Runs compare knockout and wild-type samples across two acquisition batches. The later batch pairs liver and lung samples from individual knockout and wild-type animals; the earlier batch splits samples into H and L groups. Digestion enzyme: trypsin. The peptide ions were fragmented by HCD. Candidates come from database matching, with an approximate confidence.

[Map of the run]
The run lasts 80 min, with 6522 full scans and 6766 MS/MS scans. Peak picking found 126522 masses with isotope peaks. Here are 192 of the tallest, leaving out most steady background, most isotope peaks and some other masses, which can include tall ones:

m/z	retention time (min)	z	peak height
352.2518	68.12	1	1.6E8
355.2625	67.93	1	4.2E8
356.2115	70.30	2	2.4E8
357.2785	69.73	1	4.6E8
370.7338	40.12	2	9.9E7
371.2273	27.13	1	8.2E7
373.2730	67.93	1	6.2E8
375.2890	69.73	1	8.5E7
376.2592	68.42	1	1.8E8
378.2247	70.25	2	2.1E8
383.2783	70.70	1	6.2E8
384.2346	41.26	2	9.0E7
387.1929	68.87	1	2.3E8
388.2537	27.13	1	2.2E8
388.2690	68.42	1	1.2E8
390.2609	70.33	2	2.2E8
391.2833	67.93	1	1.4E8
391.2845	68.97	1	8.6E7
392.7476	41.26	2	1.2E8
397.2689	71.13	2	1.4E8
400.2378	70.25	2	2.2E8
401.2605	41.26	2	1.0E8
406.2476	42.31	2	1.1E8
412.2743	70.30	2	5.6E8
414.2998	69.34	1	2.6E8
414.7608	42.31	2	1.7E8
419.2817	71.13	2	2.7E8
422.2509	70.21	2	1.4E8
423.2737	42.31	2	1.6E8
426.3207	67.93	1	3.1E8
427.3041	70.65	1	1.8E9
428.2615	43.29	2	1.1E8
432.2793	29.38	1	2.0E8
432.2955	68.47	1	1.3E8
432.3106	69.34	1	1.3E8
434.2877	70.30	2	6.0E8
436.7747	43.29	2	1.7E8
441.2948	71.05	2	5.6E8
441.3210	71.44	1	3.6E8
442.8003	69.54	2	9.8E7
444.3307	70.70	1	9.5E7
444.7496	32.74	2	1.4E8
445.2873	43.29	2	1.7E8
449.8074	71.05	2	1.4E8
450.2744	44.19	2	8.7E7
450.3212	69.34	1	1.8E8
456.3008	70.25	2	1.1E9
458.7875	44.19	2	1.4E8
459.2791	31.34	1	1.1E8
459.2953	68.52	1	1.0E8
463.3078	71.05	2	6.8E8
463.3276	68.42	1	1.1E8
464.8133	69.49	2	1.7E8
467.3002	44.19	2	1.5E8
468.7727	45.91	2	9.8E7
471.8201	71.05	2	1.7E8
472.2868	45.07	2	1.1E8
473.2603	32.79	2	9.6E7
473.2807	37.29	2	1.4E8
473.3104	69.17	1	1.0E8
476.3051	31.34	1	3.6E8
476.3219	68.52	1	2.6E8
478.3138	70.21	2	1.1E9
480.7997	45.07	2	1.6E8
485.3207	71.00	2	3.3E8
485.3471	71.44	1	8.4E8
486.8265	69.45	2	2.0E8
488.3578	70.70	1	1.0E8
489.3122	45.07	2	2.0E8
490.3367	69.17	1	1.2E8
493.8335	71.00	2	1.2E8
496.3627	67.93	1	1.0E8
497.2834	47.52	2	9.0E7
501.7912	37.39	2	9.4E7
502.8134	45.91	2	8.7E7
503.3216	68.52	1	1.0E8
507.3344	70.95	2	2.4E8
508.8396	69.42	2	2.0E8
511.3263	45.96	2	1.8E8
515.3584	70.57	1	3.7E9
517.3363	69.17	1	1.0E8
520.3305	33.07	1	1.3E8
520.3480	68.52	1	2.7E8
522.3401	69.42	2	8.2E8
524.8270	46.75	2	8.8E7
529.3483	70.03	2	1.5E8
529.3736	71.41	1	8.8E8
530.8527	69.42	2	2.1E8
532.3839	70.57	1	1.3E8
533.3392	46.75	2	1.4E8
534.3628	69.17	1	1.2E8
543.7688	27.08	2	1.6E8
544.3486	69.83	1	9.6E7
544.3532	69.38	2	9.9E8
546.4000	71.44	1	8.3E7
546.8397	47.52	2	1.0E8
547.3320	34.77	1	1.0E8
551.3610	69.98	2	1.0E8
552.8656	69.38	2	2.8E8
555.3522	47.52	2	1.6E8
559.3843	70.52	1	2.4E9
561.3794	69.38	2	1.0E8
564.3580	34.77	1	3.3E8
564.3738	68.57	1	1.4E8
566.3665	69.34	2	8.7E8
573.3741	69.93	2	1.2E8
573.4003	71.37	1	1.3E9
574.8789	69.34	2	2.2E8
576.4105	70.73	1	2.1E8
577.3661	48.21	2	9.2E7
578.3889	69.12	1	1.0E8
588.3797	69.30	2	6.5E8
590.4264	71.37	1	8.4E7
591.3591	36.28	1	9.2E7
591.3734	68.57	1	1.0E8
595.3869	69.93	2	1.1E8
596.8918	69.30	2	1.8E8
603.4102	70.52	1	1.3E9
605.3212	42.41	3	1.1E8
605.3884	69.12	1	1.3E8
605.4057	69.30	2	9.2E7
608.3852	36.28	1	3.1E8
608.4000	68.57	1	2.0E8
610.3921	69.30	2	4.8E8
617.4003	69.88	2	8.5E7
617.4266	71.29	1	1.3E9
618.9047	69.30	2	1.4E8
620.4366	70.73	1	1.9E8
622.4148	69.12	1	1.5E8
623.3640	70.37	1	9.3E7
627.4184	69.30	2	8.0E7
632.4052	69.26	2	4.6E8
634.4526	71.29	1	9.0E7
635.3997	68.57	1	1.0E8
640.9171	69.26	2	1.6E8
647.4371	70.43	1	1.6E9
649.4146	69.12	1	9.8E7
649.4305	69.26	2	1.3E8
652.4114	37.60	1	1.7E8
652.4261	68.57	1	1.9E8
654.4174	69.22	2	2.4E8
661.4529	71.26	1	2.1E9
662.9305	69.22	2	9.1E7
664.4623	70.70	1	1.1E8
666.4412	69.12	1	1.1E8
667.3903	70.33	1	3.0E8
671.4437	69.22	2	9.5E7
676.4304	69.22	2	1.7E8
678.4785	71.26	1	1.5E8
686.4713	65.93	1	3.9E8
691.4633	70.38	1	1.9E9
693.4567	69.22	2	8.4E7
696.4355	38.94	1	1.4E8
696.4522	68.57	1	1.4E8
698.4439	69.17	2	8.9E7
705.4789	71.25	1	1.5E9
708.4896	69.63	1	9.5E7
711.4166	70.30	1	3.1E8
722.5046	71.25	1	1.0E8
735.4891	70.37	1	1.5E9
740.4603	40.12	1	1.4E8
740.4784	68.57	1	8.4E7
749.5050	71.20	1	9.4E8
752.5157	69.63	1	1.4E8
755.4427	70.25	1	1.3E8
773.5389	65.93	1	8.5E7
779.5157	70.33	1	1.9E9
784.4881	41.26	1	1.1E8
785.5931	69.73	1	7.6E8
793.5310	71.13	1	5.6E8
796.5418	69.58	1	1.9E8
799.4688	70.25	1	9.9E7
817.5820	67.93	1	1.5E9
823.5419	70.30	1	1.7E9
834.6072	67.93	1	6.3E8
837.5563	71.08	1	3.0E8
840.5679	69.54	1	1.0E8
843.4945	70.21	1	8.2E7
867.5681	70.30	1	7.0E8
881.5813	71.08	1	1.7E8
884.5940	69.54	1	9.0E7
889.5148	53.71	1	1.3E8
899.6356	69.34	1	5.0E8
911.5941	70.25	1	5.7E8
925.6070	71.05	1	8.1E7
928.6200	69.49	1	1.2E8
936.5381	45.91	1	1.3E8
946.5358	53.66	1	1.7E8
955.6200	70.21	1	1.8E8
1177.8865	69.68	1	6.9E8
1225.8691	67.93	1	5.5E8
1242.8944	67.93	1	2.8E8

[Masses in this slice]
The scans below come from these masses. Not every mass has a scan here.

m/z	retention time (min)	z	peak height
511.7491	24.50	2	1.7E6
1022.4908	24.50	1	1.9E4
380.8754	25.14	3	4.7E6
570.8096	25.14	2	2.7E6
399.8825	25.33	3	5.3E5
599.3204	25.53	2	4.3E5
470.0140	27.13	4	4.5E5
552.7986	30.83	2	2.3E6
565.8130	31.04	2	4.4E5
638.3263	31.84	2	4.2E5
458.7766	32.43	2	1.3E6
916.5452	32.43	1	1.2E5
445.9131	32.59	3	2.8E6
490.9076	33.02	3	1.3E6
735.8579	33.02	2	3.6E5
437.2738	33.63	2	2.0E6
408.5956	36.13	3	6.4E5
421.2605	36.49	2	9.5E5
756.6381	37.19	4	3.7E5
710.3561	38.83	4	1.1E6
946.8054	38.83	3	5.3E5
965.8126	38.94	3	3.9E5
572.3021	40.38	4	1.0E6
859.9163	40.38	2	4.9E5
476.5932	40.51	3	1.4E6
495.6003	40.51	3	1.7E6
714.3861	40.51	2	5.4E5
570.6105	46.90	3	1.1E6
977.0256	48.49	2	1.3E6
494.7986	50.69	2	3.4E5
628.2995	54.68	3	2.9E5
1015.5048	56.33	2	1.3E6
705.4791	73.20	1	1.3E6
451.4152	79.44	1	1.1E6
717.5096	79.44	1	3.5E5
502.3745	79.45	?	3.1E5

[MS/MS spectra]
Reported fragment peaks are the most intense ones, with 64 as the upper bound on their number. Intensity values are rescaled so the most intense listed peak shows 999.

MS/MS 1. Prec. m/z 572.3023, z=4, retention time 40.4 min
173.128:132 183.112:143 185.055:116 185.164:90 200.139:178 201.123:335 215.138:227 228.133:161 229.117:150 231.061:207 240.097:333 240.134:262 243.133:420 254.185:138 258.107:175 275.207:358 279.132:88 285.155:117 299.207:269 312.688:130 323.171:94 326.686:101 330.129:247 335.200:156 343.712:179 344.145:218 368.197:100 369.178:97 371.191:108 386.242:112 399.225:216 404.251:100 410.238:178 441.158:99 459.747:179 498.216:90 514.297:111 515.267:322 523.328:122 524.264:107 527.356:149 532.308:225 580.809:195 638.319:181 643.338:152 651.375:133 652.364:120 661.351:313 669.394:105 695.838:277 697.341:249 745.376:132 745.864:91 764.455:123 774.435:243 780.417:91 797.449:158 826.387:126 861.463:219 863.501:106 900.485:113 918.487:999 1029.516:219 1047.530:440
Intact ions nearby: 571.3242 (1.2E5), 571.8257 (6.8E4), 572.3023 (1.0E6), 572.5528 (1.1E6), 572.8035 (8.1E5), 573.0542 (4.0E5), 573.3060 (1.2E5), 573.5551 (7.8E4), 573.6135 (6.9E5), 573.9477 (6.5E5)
Interpretation: [Carbamidomethyl]-IKLEQQVDDLEGSLEQEKK
Confidence: 70%
Could also be: none found
Annotated peaks: internal SL-CO 173.128; internal SL-H2O 183.112; internal QV-CO 200.139; internal SL 201.123; internal LE-CO 215.138; internal QV 228.133; internal DL 229.117; internal DD 231.061; internal EQ-H2O 240.097; internal LE 243.133; internal EQ 258.107; y2 275.207; b2 299.207; b5-NH3²⁺ 326.686; internal VDD 330.129; b5²⁺ 335.200; internal DDL 344.145; internal LEQ 371.191; y3-H2O 386.242; b6²⁺ 399.225; y3 404.251; y8²⁺ 459.747; y4-H2O 514.297; y9-H2O²⁺ 515.267; b4-H2O 523.328; y9²⁺ 524.264; y4 532.308; y10²⁺ 580.809; y11²⁺ 638.319; y5-H2O 643.338; b5-H2O 651.375; b5-NH3 652.364; y5 661.351; b5 669.394; y12²⁺ 695.838; y13²⁺ 745.376; y6 774.435; b6-NH3 780.417; b6 797.449; y7 861.463; y8-H2O 900.485; y8 918.487; y9-H2O 1029.516; y9 1047.530

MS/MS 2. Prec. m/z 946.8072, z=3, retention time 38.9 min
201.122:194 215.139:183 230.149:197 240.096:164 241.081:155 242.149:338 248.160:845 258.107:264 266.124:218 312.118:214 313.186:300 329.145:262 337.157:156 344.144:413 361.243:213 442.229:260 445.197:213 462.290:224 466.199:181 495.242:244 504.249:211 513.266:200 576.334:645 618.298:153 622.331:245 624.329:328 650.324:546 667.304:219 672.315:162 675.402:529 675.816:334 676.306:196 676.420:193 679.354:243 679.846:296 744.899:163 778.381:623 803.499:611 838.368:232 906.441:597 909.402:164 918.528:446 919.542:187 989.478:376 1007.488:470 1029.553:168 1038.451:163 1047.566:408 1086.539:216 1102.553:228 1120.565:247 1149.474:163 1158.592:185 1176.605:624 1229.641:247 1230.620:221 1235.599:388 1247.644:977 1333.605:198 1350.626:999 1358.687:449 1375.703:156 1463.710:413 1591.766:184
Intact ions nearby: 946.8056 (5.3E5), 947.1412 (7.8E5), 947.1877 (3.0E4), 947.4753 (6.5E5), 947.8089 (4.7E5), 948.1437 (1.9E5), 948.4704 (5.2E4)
Interpretation: ALQEAHQQTLDDLQAEEDKVNTLTK
Confidence: 99%
Could also be: none found
Annotated peaks: internal TL 215.139; y2-H2O 230.149; internal QE-H2O 240.096; internal LQ 242.149; y2 248.160; internal QE 258.107; internal HQ 266.124; b3 313.186; internal QEA 329.145; internal LDD 344.144; y3 361.243; b4 442.229; y4 462.290; b9-H2O²⁺ 495.242; b9²⁺ 504.249; b5 513.266; y5 576.334; b11²⁺ 618.298; a6 622.331; y11²⁺ 624.329; b6 650.324; b12-NH3²⁺ 667.304; y6 675.402; b12²⁺ 675.816; y12-H2O²⁺ 679.354; y12-NH3²⁺ 679.846; y13²⁺ 744.899; b7 778.381; y7 803.499; b8 906.441; y8 918.528; b9-H2O 989.478; b9 1007.488; y9-H2O 1029.553; y9 1047.566; y19-NH3²⁺ 1086.539; b10-H2O 1102.553; b10 1120.565; y10-H2O 1158.592; y10 1176.605; y11-H2O 1229.641; y11-NH3 1230.620; b11 1235.599; y11 1247.644; b12-NH3 1333.605; b12 1350.626; y12-NH3 1358.687; y12 1375.703; b13 1463.710; b14 1591.766

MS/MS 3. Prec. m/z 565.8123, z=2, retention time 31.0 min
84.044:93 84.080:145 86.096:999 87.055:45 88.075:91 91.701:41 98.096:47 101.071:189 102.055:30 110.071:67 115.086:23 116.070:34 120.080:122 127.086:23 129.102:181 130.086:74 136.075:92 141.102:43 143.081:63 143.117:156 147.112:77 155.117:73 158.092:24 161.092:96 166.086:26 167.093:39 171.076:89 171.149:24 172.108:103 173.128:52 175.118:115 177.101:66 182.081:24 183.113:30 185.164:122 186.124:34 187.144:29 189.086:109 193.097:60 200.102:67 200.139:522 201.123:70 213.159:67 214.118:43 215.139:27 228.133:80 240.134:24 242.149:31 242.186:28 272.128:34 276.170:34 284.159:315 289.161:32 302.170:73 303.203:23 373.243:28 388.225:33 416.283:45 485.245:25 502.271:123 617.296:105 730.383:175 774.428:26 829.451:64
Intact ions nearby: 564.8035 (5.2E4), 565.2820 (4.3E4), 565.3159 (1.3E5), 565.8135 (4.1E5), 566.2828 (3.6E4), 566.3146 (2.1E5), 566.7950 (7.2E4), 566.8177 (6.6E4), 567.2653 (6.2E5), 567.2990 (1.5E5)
Interpretation: TSLVLDNVNR
Confidence: 99%
Could also be: none found
Annotated peaks: imm. L/I 86.096; imm. N 87.055; y1-NH3 158.092; a2 161.092; b2-H2O 171.076; internal SL-CO 173.128; y1 175.118; internal SL-H2O 183.113; internal LV-CO 185.164; internal NV-CO 186.124; b2 189.086; internal SL 201.123; internal LV 213.159; internal NV 214.118; b3-H2O 284.159; y2 289.161; b3 302.170; y3 388.225; y4-NH3 485.245; y4 502.271; y5 617.296; y6 730.383; y7 829.451

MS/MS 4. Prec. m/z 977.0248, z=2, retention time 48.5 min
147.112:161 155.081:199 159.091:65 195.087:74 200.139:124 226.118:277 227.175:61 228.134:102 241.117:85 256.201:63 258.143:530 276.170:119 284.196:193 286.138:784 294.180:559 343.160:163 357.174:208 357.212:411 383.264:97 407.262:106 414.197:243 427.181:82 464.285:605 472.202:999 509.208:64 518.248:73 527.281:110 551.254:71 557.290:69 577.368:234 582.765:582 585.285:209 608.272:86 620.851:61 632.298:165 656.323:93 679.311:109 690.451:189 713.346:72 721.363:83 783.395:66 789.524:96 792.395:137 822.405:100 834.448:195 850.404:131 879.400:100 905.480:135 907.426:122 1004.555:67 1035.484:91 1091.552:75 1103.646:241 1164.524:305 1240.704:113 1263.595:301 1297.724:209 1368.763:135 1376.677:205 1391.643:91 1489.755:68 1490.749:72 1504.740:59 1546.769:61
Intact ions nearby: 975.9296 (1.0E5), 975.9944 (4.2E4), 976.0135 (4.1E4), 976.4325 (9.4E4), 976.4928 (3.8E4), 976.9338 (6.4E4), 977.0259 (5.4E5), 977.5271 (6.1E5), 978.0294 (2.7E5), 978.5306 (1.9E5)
Interpretation: [Carbamidomethyl]-VEADLAGHGQEVLIGLFK
Confidence: 60%
Could also be: VE[Carbamidomethyl]ADLAGHGQEVLIGLFK 10%
Annotated peaks for the leading candidate: y1 147.112; internal GH 195.087; internal LI 227.175; a2 258.143; y2-H2O 276.170; internal LIG 284.196; b2 286.138; y2 294.180; b3 357.174; internal VLIG 383.264; y3 407.262; internal GQEV 414.197; y4 464.285; b4 472.202; b10²⁺ 518.248; a5 557.290; y5 577.368; b11²⁺ 582.765; b5 585.285; y11²⁺ 620.851; b12²⁺ 632.298; b6 656.323; y6 690.451; b7 713.346; y7 789.524; a8 822.405; y16²⁺ 834.448; b8 850.404; b9 907.426; b10 1035.484; y10 1103.646; b11 1164.524; y11 1240.704; b12 1263.595; y12 1297.724; y13 1368.763; b13 1376.677; b14 1489.755; b14+i 1490.749; b15 1546.769

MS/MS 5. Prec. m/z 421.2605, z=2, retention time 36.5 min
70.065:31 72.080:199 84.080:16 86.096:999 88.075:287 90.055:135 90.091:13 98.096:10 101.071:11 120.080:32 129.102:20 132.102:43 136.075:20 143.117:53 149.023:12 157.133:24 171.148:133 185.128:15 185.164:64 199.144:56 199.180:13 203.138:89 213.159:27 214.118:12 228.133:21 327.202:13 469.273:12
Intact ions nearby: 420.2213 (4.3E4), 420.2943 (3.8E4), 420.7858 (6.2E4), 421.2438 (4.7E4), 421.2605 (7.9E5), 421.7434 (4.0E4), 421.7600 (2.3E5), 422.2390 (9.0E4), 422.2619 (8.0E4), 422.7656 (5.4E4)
Interpretation: VVAGVAAALA
Confidence: 60%
Could also be: none found
Annotated peaks: imm. V 72.080; imm. L/I 86.096; y1 90.055; a2 171.148; y2-H2O 185.128; b2 199.144; y2 203.138; internal AAA 214.118; internal VAG 228.133; b4 327.202

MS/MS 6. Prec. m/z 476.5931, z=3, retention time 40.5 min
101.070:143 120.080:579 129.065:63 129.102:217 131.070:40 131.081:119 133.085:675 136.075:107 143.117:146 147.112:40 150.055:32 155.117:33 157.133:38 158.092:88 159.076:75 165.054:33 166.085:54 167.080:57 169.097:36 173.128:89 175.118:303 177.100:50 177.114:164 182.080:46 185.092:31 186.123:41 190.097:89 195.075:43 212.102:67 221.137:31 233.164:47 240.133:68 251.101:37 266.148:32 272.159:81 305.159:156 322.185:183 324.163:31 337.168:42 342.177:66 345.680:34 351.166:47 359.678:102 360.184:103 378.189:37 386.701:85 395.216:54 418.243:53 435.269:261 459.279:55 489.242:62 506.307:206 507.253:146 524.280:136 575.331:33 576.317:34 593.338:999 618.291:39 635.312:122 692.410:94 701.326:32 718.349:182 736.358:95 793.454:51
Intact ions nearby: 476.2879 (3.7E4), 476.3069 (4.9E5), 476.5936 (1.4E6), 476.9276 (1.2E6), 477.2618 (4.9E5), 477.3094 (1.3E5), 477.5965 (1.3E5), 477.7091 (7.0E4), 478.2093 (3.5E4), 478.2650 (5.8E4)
Interpretation: KGSSFQTVSALFR
Confidence: 99%
Could also be: none found
Annotated peaks: imm. Q 101.070; imm. F 120.080; internal SA-CO 131.081; y1-NH3 158.092; internal SA 159.076; b2-NH3 169.097; y1 175.118; b2 186.123; internal SAL 272.159; y2-NH3 305.159; y2 322.185; b4-H2O 342.177; b7-H2O²⁺ 359.678; b4 360.184; y3-NH3 418.243; y3 435.269; b5-H2O 489.242; y4 506.307; b5 507.253; y5-H2O 575.331; y5-NH3 576.317; y5 593.338; b6-NH3 618.291; b6 635.312; y6 692.410; b7-H2O 718.349; b7 736.358; y7 793.454

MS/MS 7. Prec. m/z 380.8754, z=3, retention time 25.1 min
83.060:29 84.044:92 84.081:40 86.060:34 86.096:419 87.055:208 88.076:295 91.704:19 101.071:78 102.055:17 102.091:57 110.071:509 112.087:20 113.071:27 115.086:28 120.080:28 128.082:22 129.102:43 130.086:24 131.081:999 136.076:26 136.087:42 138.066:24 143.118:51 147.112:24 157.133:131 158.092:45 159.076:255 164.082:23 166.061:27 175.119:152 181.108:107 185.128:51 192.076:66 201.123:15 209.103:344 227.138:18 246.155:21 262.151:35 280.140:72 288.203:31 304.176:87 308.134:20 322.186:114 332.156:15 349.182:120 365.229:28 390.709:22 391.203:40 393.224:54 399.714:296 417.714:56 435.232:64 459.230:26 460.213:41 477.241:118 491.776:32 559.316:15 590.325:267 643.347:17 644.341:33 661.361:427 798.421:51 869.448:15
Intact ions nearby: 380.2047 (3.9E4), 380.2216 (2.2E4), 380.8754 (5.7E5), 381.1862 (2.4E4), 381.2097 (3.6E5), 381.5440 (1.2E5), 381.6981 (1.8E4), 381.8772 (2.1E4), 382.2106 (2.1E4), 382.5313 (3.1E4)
Interpretation: SALAHALQSSR
Confidence: 99%
Could also be: none found
Annotated peaks: imm. Q-NH3 84.044; imm. L/I 86.096; imm. Q 101.071; imm. H 110.071; imm. R-NH3 112.087; a2 131.081; internal AL-CO 157.133; y1-NH3 158.092; b2 159.076; y1 175.119; internal AH-CO 181.108; internal AL 185.128; internal AH 209.103; y2 262.151; internal AHA 280.140; internal LAH 322.186; y3-NH3 332.156; y3 349.182; y7-H2O²⁺ 390.709; y7-NH3²⁺ 391.203; internal ALAH 393.224; y7²⁺ 399.714; y8²⁺ 435.232; y4-H2O 459.230; y4-NH3 460.213; y4 477.241; y9²⁺ 491.776; y5 590.325; y6-H2O 643.347; y6-NH3 644.341; y6 661.361; y7 798.421

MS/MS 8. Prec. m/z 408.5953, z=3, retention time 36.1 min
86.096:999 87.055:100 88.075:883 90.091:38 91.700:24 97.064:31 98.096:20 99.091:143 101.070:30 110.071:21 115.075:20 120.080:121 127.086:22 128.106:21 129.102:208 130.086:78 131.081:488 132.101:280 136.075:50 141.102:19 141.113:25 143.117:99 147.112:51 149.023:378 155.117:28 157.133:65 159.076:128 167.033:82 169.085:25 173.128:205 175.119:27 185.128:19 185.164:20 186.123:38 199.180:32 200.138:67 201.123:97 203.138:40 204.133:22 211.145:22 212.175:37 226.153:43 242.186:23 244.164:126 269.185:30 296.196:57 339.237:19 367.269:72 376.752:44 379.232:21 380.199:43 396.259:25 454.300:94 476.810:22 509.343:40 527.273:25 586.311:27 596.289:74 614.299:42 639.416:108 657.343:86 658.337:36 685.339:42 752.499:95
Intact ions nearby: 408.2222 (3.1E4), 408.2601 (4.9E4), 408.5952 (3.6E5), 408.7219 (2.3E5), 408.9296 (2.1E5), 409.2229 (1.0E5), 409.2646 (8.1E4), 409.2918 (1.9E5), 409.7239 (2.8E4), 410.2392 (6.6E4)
Interpretation: SAISILGKPLPK
Confidence: 90%
Could also be: none found
Annotated peaks: imm. L/I 86.096; y1-H2O 129.102; y1-NH3 130.086; a2 131.081; y1 147.112; b2 159.076; y2-H2O 226.153; y2 244.164; y3-H2O 339.237; y7²⁺ 376.752; internal LGKP 396.259; y4 454.300; y9²⁺ 476.810; y6 639.416; y7 752.499

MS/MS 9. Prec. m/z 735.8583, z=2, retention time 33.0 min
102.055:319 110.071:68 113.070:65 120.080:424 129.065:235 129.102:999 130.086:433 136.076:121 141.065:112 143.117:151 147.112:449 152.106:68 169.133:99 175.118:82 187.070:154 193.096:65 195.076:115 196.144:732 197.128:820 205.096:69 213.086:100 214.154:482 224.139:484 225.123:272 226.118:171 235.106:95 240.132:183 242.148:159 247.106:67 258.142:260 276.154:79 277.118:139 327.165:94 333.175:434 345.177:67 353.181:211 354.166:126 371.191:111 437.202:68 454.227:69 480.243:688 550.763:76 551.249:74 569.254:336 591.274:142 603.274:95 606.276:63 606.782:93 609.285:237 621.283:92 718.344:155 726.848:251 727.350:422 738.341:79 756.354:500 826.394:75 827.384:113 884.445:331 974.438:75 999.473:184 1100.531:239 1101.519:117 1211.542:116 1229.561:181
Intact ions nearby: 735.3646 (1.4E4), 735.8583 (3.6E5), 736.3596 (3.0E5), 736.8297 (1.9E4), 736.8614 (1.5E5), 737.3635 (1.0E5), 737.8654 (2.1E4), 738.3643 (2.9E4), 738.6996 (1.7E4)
Interpretation: QLETDKFEFGEK
Confidence: 99%
Could also be: none found
Annotated peaks: imm. E 102.055; imm. F 120.080; y1-H2O 129.102; y1-NH3 130.086; y1 147.112; internal GE 187.070; internal FG 205.096; a2 214.154; b2-H2O 224.139; b2-NH3 225.123; b2 242.148; y2-H2O 258.142; y2 276.154; internal FE 277.118; internal TDK-H2O 327.165; y3 333.175; internal TDK 345.177; b3-H2O 353.181; b3-NH3 354.166; b3 371.191; b4-H2O 454.227; y4 480.243; y9²⁺ 550.763; b5-H2O 569.254; y5-H2O 591.274; y10-H2O²⁺ 606.276; y10-H2O²⁺+i 606.782; y5 609.285; p-H2O²⁺ 726.848; p-H2O²⁺+i 727.350; y6-H2O 738.341; y6 756.354; y7 884.445; b8-NH3 974.438; y8 999.473; y10-H2O 1211.542; y10 1229.561

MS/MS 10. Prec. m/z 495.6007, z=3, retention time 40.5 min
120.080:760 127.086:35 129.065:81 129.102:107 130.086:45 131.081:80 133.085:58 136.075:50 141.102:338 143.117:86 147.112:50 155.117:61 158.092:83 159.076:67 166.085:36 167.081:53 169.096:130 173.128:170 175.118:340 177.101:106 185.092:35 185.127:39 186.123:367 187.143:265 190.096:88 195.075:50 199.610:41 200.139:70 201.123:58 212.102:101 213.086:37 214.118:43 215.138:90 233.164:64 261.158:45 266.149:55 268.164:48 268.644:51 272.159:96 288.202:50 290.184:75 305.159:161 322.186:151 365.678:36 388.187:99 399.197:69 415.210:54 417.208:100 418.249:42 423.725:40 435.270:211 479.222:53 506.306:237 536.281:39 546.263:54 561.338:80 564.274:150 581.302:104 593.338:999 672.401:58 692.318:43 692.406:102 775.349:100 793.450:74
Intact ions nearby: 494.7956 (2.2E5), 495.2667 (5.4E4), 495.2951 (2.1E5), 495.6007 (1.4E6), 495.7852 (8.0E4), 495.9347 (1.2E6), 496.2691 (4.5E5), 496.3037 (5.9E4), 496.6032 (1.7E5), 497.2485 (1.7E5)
Relative to scan 6, this peptide measures about 57.02 Da heavier. Shared peaks include scan 6's y1, y2, y3, y4, y5, y6 and y7. Shifted by that mass: scan 6's b4 to 417.208, b5 to 564.274.
Interpretation: [Carbamidomethyl]-KGSSFQTVSALFR
Confidence: 75%
Could also be: none found
Annotated peaks: imm. F 120.080; internal SA-CO 131.081; y1-NH3 158.092; internal SA 159.076; internal TV-CO 173.128; y1 175.118; internal AL 185.127; b1 186.123; internal TV 201.123; internal LF-CO 233.164; internal LF 261.158; internal SAL 272.159; y2-NH3 305.159; y2 322.186; b7-H2O²⁺ 388.187; b4-H2O 399.197; b4 417.208; y3 435.270; y4 506.306; a5 536.281; b5-H2O 546.263; b5 564.274; y5 593.338; y6 692.406; y7 793.450

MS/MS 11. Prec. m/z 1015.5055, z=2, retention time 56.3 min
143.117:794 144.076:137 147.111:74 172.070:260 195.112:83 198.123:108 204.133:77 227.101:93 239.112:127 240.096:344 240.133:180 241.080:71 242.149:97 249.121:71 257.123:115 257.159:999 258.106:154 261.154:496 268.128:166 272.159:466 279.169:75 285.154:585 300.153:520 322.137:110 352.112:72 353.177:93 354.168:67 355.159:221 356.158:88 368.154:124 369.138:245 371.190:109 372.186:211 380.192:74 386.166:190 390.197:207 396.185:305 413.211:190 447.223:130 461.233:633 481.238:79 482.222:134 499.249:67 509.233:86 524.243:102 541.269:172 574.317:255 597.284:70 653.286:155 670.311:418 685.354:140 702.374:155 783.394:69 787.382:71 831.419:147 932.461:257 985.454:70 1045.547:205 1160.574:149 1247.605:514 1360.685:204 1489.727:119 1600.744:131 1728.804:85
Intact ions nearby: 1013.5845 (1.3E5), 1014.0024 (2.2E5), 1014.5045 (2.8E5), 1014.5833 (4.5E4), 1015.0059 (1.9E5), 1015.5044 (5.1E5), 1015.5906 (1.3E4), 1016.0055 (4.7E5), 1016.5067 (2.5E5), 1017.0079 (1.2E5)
Interpretation: [Carbamidomethyl]-NLQQEISDLTEQIAEGGK
Confidence: 65%
Could also be: none found
Annotated peaks: a1 144.076; y1 147.111; b1 172.070; y2 204.133; internal QE-H2O 240.096; internal LQ 242.149; internal QQ 257.123; a2 257.159; internal QE 258.106; y3 261.154; b2-NH3 268.128; b2 285.154; internal QEI-H2O 353.177; internal QQE-H2O 368.154; internal QEI 371.190; y4-H2O 372.186; internal QQE 386.166; y4 390.197; b3-NH3 396.185; b3 413.211; y5 461.233; internal LQQE 499.249; b4-NH3 524.243; b4 541.269; y6 574.317; b5-NH3 653.286; b5 670.311; y7-NH3 685.354; y7 702.374; b6 783.394; y8 831.419; y9 932.461; b8 985.454; y10 1045.547; y11 1160.574; y12 1247.605; y13 1360.685; y14 1489.727; y16-NH3 1728.804

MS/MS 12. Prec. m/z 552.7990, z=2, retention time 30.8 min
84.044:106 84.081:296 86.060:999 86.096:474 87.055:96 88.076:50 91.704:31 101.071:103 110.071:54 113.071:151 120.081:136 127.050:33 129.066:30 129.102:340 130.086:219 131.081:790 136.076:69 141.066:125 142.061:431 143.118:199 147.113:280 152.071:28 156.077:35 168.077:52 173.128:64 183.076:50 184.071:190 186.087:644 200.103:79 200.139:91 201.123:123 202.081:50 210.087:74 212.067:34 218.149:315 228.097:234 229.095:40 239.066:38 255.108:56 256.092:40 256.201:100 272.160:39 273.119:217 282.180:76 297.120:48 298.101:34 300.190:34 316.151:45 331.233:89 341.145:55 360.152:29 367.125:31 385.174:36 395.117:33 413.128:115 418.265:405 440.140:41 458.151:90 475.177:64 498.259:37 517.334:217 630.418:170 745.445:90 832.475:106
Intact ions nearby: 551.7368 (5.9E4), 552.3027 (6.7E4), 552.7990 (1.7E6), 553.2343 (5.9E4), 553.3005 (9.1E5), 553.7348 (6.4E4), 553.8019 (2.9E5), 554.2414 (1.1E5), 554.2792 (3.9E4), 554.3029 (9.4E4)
Interpretation: [Carbamidomethyl]-TNSDLVSLAK
Confidence: 75%
Could also be: none found
Annotated peaks: imm. K-NH3 84.081; imm. L/I 86.096; imm. N 87.055; y1-H2O 129.102; y1-NH3 130.086; a1 131.081; y1 147.113; y2-H2O 200.139; y2-NH3 201.123; y2 218.149; b2-H2O 255.108; b2-NH3 256.092; internal SLA 272.160; b2 273.119; internal LVS-H2O 282.180; internal LVS 300.190; internal SDL 316.151; y3 331.233; b3 360.152; y4 418.265; b4-NH3 458.151; b4 475.177; y5 517.334; y6 630.418; y7 745.445; y8 832.475

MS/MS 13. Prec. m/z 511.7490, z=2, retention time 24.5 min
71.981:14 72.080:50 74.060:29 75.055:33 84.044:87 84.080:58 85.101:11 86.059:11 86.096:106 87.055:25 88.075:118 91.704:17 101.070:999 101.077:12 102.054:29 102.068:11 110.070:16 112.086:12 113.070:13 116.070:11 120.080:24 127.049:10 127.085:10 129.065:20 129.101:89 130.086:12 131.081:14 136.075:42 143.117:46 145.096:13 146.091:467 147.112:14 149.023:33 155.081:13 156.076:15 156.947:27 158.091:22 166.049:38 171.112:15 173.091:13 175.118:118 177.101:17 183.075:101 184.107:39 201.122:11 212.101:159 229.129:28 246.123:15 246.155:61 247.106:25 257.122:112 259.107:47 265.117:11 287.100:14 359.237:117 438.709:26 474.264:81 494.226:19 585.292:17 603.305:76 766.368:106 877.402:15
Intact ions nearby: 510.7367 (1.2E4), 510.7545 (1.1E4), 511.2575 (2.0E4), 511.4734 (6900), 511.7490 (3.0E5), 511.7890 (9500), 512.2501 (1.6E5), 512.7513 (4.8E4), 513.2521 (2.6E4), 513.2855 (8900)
Interpretation: [Carbamidomethyl]-AQYEDIAR
Confidence: 90%
Could also be: none found
Annotated peaks: imm. E-H2O 84.044; imm. L/I 86.096; a1 101.070; imm. E 102.054; imm. R-NH3 112.086; b1 129.065; imm. Y 136.075; y1-NH3 158.091; y1 175.118; a2 229.129; y2 246.155; b2 257.122; y3 359.237; y7-H2O²⁺ 438.709; y4 474.264; y5-H2O 585.292; y5 603.305; y6 766.368; y7-NH3 877.402

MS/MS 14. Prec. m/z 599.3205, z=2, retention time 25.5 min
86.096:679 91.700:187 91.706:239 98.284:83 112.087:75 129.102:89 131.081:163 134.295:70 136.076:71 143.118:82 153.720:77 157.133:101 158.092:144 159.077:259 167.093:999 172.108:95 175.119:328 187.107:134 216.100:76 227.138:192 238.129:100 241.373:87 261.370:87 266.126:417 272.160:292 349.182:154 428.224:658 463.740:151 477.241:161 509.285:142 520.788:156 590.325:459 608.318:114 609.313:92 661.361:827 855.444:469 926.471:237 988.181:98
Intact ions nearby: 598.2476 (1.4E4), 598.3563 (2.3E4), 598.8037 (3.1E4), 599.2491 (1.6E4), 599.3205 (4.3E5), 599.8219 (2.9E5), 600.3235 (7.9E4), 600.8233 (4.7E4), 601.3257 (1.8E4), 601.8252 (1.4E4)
Relative to scan 7, the neutral mass is about 57.02 Da heavier. The peaks in common include that scan's b2, y1, y3, y4, y5 and y6. Shifted by that mass, divided by the ion's charge: scan 7's y7 to 855.444, y7²⁺ to 428.224, y8²⁺ to 463.740.
Interpretation: SALAH[Carbamidomethyl]ALQSSR
Confidence: 90%
Could also be: none found
Annotated peaks: imm. L/I 86.096; imm. R-NH3 112.087; a2 131.081; y1-NH3 158.092; b2 159.077; y1 175.119; internal QS 216.100; internal AH[Carbamidomethyl]-CO 238.129; internal AH[Carbamidomethyl] 266.126; b3 272.160; y3 349.182; y7²⁺ 428.224; y8²⁺ 463.740; y4 477.241; y5 590.325; b6 608.318; y6 661.361; y7 855.444; y8 926.471

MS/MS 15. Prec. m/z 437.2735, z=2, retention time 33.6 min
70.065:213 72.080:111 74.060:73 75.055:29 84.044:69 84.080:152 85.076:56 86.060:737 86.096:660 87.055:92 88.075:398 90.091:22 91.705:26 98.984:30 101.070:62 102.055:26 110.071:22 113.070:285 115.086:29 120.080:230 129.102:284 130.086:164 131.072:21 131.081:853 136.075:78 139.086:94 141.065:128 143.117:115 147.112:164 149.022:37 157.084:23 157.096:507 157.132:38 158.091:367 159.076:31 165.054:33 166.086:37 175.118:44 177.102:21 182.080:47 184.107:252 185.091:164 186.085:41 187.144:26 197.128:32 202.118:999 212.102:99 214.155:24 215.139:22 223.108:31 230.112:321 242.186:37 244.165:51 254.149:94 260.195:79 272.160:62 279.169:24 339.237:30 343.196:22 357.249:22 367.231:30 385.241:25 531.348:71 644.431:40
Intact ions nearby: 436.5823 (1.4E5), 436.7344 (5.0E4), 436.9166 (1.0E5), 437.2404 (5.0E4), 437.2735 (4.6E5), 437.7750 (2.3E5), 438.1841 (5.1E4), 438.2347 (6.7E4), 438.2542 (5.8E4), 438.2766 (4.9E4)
Interpretation: QTISALIK
Confidence: 35%
Could also be: none found
Annotated peaks: imm. T 74.060; imm. Q-NH3 84.044; imm. K-NH3 84.080; imm. L/I 86.096; a1 101.070; y1-H2O 129.102; y1-NH3 130.086; y1 147.112; a2 202.118; b2-H2O 212.102; b2 230.112; y2-H2O 242.186; internal ISA-H2O 254.149; y2 260.195; internal ISA 272.160; b3 343.196; internal ISAL 385.241; y5 531.348; y6 644.431

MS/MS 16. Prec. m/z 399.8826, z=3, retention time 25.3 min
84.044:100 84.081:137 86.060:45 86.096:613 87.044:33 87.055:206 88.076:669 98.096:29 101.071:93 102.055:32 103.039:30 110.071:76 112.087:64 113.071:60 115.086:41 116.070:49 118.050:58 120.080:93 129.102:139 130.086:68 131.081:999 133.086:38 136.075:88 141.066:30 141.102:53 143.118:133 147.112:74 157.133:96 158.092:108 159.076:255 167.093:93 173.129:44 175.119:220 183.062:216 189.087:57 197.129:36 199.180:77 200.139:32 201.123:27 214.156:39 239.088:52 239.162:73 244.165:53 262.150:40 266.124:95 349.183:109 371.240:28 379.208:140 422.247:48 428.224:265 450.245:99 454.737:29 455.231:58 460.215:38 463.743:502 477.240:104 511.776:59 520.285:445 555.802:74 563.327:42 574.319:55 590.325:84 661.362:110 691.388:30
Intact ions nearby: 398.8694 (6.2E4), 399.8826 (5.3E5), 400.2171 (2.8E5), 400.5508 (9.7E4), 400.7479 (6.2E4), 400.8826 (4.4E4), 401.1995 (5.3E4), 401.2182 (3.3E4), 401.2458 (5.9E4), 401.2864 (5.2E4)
Same neutral mass as scan 14, in a different charge state and at about the same time. Shared peaks include scan 14's b2, y1, y3, y4, y5, y6, y7²⁺ and y8²⁺.
Interpretation: SALAH[Carbamidomethyl]ALQSSR
Confidence: 90%
Could also be: none found
Annotated peaks: imm. Q-NH3 84.044; imm. L/I 86.096; imm. Q 101.071; imm. H 110.071; imm. R-NH3 112.087; a2 131.081; b2-H2O 141.066; y1-NH3 158.092; b2 159.076; y1 175.119; a3 244.165; y2 262.150; internal AH[Carbamidomethyl] 266.124; y3 349.183; internal LAH[Carbamidomethyl] 379.208; y7²⁺ 428.224; internal ALAH[Carbamidomethyl] 450.245; y8-H2O²⁺ 454.737; y8-NH3²⁺ 455.231; y4-NH3 460.215; y8²⁺ 463.743; y4 477.240; y9-NH3²⁺ 511.776; y9²⁺ 520.285; y10²⁺ 555.802; y5 590.325; y6 661.362

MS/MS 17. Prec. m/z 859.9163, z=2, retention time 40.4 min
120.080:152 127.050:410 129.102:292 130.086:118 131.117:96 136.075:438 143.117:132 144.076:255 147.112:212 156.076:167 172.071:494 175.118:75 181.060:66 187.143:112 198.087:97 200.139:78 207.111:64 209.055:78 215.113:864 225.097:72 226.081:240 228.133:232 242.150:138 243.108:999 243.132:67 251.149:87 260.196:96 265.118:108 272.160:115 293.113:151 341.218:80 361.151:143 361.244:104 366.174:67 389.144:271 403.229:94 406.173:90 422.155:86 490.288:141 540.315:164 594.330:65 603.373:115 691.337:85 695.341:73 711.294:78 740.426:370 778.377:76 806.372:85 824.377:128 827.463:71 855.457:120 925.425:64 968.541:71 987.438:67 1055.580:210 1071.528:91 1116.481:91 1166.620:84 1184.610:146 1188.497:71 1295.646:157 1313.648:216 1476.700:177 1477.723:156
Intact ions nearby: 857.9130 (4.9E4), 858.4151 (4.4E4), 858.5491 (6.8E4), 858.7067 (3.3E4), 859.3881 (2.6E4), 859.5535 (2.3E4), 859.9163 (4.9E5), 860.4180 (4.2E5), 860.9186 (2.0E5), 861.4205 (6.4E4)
Interpretation: [Carbamidomethyl]-NAYEESLDHLETLK
Confidence: 80%
Could also be: none found
Annotated peaks: y1-H2O 129.102; y1-NH3 130.086; imm. Y 136.075; a1 144.076; y1 147.112; b1 172.071; a2 215.113; b2-H2O 225.097; b2-NH3 226.081; b2 243.108; internal LE 243.132; internal HL 251.149; y2 260.196; internal YE-CO 265.118; internal YE 293.113; y3 361.244; internal LDH 366.174; b3-NH3 389.144; b3 406.173; internal YEE 422.155; y4 490.288; y5 603.373; y6 740.426; y7 855.457; y8 968.541; y9 1055.580; b9 1116.481; y10-H2O 1166.620; y10 1184.610; y11-H2O 1295.646; y11 1313.648; y12 1476.700

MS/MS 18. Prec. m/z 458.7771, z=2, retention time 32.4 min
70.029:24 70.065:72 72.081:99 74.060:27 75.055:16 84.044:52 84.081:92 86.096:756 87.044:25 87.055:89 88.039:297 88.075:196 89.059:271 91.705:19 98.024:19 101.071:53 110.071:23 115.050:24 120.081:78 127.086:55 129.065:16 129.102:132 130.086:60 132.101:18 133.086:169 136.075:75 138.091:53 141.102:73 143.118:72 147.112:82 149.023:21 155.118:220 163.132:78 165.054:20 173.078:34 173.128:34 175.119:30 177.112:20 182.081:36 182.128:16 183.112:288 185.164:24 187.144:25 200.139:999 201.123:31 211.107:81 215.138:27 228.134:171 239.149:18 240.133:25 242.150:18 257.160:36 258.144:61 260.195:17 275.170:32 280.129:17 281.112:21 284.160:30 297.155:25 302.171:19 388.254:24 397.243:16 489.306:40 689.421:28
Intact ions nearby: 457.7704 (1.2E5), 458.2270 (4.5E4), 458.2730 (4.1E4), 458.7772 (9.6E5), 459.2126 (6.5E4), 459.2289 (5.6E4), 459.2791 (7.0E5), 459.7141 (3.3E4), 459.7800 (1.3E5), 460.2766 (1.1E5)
Interpretation: NLSLTLQK
Confidence: 85%
Could also be: none found
Annotated peaks: imm. T 74.060; imm. Q-NH3 84.044; imm. K-NH3 84.081; imm. L/I 86.096; a1 87.055; imm. Q 101.071; y1-H2O 129.102; y1-NH3 130.086; y1 147.112; internal LS-CO 173.128; internal LS-H2O 183.112; internal LT-CO 187.144; a2 200.139; internal LS 201.123; b2-NH3 211.107; internal LT 215.138; b2 228.134; internal LQ 242.150; y2-H2O 257.160; y2-NH3 258.144; y2 275.170; internal SLT-H2O 284.160; b3-H2O 297.155; internal SLT 302.171; y3 388.254; y4 489.306; y6 689.421

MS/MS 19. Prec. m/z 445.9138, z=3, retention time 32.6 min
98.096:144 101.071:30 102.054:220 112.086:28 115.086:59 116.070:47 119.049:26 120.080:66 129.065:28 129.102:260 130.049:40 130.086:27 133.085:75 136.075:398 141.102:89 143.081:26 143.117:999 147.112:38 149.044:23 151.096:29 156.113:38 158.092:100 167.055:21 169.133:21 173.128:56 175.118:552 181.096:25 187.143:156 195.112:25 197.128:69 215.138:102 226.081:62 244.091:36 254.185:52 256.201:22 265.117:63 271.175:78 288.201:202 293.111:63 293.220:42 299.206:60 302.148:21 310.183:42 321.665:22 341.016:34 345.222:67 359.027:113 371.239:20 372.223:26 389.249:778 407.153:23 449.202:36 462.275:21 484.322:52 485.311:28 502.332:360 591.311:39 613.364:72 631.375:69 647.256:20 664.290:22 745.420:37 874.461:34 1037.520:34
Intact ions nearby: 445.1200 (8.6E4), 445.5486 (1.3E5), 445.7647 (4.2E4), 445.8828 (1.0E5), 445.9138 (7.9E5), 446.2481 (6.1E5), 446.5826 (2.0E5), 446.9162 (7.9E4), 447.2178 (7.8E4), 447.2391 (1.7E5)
Interpretation: [Carbamidomethyl]-LKYENELTLR
Confidence: 75%
Could also be: none found
Annotated peaks: imm. E 102.054; imm. R-NH3 112.086; imm. Y 136.075; b2-H2O²⁺ 141.102; a1 143.117; y1-NH3 158.092; y1 175.118; internal LT-CO 187.143; internal LT-H2O 197.128; internal LT 215.138; internal EN-H2O 226.081; internal EN 244.091; internal YE-CO 265.117; y2-NH3 271.175; y2 288.201; internal YE 293.111; b2 299.206; y3-H2O 371.239; y3-NH3 372.223; y3 389.249; internal YEN 407.153; y4-H2O 484.322; y4-NH3 485.311; y4 502.332; b4 591.311; y5-H2O 613.364; y5 631.375; y6 745.420; y7 874.461; y8 1037.520

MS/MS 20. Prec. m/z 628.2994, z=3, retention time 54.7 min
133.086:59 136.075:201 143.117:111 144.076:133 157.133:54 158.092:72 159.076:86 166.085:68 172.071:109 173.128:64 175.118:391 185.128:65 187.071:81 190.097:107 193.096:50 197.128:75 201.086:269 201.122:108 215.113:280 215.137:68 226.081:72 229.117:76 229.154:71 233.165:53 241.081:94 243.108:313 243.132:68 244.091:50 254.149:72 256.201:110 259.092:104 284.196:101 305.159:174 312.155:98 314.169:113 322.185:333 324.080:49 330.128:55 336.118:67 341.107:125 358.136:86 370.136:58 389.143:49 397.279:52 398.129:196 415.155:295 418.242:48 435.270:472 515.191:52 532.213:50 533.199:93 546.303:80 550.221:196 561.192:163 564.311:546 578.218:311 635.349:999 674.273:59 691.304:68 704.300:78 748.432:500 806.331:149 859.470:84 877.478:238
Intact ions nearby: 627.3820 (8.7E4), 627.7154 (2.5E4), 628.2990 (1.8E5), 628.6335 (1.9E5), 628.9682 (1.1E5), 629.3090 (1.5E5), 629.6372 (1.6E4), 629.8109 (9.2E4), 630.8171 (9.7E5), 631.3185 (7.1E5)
Interpretation: [Carbamidomethyl]-NADGYIDAEELAEIFR
Confidence: 80%
Could also be: none found
Annotated peaks: imm. Y 136.075; a1 144.076; internal LA-CO 157.133; y1-NH3 158.092; internal AD-CO 159.076; b1 172.071; y1 175.118; internal LA 185.128; internal AD 187.071; internal AE 201.086; internal ID-CO 201.122; a2 215.113; internal EL-CO 215.137; b2-NH3 226.081; internal ID 229.117; internal EE-H2O 241.081; b2 243.108; internal EL 243.132; internal ADG 244.091; internal EE 259.092; y2-NH3 305.159; internal ELA 314.169; y2 322.185; internal AEE 330.128; internal DGY 336.118; b3-NH3 341.107; b3 358.136; b4-NH3 398.129; b4 415.155; y3-NH3 418.242; y3 435.270; y4-H2O 546.303; a5 550.221; b5-NH3 561.192; y4 564.311; b5 578.218; y5 635.349; b6-NH3 674.273; b6 691.304; y6 748.432; b7 806.331; y7-H2O 859.470; y7 877.478

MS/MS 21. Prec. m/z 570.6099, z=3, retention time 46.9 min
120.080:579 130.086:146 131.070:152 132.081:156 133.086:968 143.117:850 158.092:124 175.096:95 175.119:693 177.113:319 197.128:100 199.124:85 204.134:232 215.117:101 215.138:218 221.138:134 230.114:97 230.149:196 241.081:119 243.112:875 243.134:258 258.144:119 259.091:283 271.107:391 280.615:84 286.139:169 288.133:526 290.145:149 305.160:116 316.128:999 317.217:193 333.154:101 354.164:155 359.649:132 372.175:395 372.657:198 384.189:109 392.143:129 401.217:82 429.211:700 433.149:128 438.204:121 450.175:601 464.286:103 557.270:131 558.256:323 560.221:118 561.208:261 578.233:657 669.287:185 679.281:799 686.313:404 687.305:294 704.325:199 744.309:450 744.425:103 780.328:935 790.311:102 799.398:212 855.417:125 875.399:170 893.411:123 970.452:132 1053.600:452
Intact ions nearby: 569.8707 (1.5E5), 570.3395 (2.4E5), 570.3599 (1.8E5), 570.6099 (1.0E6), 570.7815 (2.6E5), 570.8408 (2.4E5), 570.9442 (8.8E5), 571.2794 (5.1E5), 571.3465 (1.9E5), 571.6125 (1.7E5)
Interpretation: unknown

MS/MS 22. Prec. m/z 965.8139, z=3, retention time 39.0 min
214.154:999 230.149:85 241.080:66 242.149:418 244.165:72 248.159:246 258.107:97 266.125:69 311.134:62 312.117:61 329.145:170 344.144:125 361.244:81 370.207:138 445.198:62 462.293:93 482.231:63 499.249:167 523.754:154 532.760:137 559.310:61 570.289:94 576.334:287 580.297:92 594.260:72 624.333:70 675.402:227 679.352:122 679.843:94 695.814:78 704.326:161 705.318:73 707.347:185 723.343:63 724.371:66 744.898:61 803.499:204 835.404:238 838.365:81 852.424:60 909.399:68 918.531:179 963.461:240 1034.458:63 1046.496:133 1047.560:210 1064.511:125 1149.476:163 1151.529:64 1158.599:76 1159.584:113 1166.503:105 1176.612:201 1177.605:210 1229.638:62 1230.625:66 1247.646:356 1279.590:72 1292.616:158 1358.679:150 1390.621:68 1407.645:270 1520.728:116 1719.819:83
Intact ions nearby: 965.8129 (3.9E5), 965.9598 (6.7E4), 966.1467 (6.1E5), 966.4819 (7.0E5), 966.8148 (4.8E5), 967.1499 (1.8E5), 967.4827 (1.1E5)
Against scan 2, this peptide measures about 57.02 Da heavier. Recurring here: scan 2's y6, y7, y8, y9, y10, y11, y11²⁺ and y13²⁺. Shifted by that mass: that scan's b3 to 370.207, b4 to 499.249, b5 to 570.289, b6 to 707.347, b7 to 835.404.
Interpretation: [Carbamidomethyl]-ALQEAHQQTLDDLQAEEDKVNTLTK
Confidence: 75%
Could also be: none found
Annotated peaks: a2 214.154; y2-H2O 230.149; b2 242.149; y2 248.159; internal QE 258.107; internal HQ 266.125; internal QEA-H2O 311.134; internal QEA 329.145; internal LDD 344.144; y3 361.244; b3 370.207; y4 462.293; b8²⁺ 482.231; b4 499.249; b9-H2O²⁺ 523.754; b9²⁺ 532.760; y5-NH3 559.310; b5 570.289; y5 576.334; b10-H2O²⁺ 580.297; y11²⁺ 624.333; y6 675.402; y12-H2O²⁺ 679.352; y12-NH3²⁺ 679.843; b12-NH3²⁺ 695.814; b12²⁺ 704.326; b6 707.347; y13²⁺ 744.898; y7 803.499; b7 835.404; y8 918.531; b8 963.461; b9-H2O 1046.496; y9 1047.560; b9 1064.511; y10-H2O 1158.599; b10-H2O 1159.584; y10 1176.612; b10 1177.605; y11-H2O 1229.638; y11-NH3 1230.625; y11 1247.646; b11 1292.616; y12-NH3 1358.679; b12-NH3 1390.621; b12 1407.645; b13 1520.728; b15 1719.819

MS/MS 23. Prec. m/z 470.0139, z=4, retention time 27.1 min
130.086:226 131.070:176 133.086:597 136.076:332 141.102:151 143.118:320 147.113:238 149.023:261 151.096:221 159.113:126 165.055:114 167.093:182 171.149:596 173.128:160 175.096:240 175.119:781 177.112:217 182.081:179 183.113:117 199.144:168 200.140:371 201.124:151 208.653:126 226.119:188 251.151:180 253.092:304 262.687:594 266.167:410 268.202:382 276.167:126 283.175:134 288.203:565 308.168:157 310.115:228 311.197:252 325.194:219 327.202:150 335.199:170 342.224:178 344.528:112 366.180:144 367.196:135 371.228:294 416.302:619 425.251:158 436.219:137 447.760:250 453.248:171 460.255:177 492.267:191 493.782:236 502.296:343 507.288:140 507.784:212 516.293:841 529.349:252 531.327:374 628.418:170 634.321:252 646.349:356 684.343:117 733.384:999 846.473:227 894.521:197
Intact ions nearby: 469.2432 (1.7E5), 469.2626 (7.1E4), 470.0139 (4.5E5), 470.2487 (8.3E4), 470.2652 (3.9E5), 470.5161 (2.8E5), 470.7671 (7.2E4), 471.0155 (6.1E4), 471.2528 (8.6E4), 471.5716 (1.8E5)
Interpretation: [Carbamidomethyl]-RKPLNIDHLSDDKLR
Confidence: 75%
Could also be: none found
Annotated peaks: internal LS-CO 173.128; y1 175.119; internal LS-H2O 183.113; y3-NH3²⁺ 200.140; internal LS 201.124; y3²⁺ 208.653; internal HL 251.151; internal DH 253.092; y4²⁺ 266.167; y2 288.203; b2-NH3 325.194; b2 342.224; b8³⁺ 344.528; internal IDH 366.180; y6²⁺ 367.196; y3 416.302; b7²⁺ 447.760; y8²⁺ 492.267; b8-H2O²⁺ 507.288; b8-NH3²⁺ 507.784; b8²⁺ 516.293; y4 531.327; y5 646.349; y6 733.384; y7 846.473; b7 894.521

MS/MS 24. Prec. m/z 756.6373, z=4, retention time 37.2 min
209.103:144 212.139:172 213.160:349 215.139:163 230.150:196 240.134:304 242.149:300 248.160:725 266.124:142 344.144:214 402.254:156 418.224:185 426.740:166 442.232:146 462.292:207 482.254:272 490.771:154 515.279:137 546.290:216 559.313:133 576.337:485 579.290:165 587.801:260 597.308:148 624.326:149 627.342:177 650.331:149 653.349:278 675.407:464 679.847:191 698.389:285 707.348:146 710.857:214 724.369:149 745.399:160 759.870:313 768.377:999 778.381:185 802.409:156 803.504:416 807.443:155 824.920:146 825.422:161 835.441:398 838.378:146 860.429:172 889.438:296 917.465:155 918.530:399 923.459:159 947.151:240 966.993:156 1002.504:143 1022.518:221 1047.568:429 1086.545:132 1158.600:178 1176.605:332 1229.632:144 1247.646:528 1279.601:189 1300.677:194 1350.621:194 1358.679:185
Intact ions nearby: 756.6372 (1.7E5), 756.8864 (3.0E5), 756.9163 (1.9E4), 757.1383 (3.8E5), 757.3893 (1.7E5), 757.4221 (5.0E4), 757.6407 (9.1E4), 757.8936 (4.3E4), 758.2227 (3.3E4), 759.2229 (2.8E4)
Relative to scan 2, this peptide measures about 185.12 Da heavier. Recurring here: scan 2's y5, y6, y7, y8, y9, y10, y11 and y11²⁺. Moved by the same mass, divided by the ion's charge: scan 2's b4 to 627.342 (b5 here), b5 to 698.389 (b6 here), b6 to 835.441 (b7 here), b11²⁺ to 710.857 (b12²⁺ here), b12²⁺ to 768.377 (b13²⁺ here).
Interpretation: [Carbamidomethyl]-KALQEAHQQTLDDLQAEEDKVNTLTK
Confidence: 75%
Could also be: none found
Annotated peaks: internal AH 209.103; internal TL 215.139; y2-H2O 230.150; b2-NH3 240.134; internal LQ 242.149; y2 248.160; internal HQ 266.124; internal LDD 344.144; y7²⁺ 402.254; b7²⁺ 418.224; internal ALQE 442.232; y4 462.292; b8²⁺ 482.254; y9-H2O²⁺ 515.279; b9²⁺ 546.290; y5-NH3 559.313; y5 576.337; b10-H2O²⁺ 587.801; y11²⁺ 624.326; b5 627.342; b11²⁺ 653.349; y6 675.407; y12-NH3²⁺ 679.847; b6 698.389; b12²⁺ 710.857; b13-NH3²⁺ 759.870; b13²⁺ 768.377; y14²⁺ 802.409; y7 803.504; a7 807.443; b14²⁺ 824.920; b14²⁺+i 825.422; b7 835.441; y8 918.530; y17²⁺ 966.993; y18-NH3²⁺ 1022.518; y9 1047.568; y19-NH3²⁺ 1086.545; y10-H2O 1158.600; y10 1176.605; y11-H2O 1229.632; y11 1247.646; y12-NH3 1358.679

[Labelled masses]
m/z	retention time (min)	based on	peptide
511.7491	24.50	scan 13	[Carbamidomethyl]-AQYEDIAR
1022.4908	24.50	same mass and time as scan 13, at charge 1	[Carbamidomethyl]-AQYEDIAR
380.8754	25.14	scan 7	SALAHALQSSR
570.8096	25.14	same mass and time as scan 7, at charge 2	SALAHALQSSR
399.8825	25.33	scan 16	SALAH[Carbamidomethyl]ALQSSR
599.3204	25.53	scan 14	SALAH[Carbamidomethyl]ALQSSR
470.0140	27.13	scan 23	[Carbamidomethyl]-RKPLNIDHLSDDKLR (uncertain)
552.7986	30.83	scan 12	[Carbamidomethyl]-TNSDLVSLAK (uncertain)
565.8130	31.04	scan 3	TSLVLDNVNR
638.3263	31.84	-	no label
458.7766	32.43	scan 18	NLSLTLQK
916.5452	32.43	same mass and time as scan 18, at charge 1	NLSLTLQK
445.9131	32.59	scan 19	[Carbamidomethyl]-LKYENELTLR (uncertain)
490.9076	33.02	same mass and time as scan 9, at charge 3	QLETDKFEFGEK
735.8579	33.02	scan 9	QLETDKFEFGEK
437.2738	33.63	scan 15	QTISALIK (only a guess)
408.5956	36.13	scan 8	SAISILGKPLPK
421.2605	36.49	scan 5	VVAGVAAALA (uncertain)
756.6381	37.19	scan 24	[Carbamidomethyl]-KALQEAHQQTLDDLQAEEDKVNTLTK (uncertain)
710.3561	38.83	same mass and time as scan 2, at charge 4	ALQEAHQQTLDDLQAEEDKVNTLTK
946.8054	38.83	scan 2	ALQEAHQQTLDDLQAEEDKVNTLTK
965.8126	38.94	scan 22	[Carbamidomethyl]-ALQEAHQQTLDDLQAEEDKVNTLTK (uncertain)
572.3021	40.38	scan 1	[Carbamidomethyl]-IKLEQQVDDLEGSLEQEKK (uncertain)
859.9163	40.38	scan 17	[Carbamidomethyl]-NAYEESLDHLETLK (uncertain)
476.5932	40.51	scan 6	KGSSFQTVSALFR
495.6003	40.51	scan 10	[Carbamidomethyl]-KGSSFQTVSALFR (uncertain)
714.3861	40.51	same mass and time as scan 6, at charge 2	KGSSFQTVSALFR
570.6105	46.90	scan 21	no label
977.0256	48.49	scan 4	[Carbamidomethyl]-VEADLAGHGQEVLIGLFK (uncertain)
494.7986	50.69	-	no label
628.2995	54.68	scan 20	[Carbamidomethyl]-NADGYIDAEELAEIFR (uncertain)
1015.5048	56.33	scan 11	[Carbamidomethyl]-NLQQEISDLTEQIAEGGK (uncertain)
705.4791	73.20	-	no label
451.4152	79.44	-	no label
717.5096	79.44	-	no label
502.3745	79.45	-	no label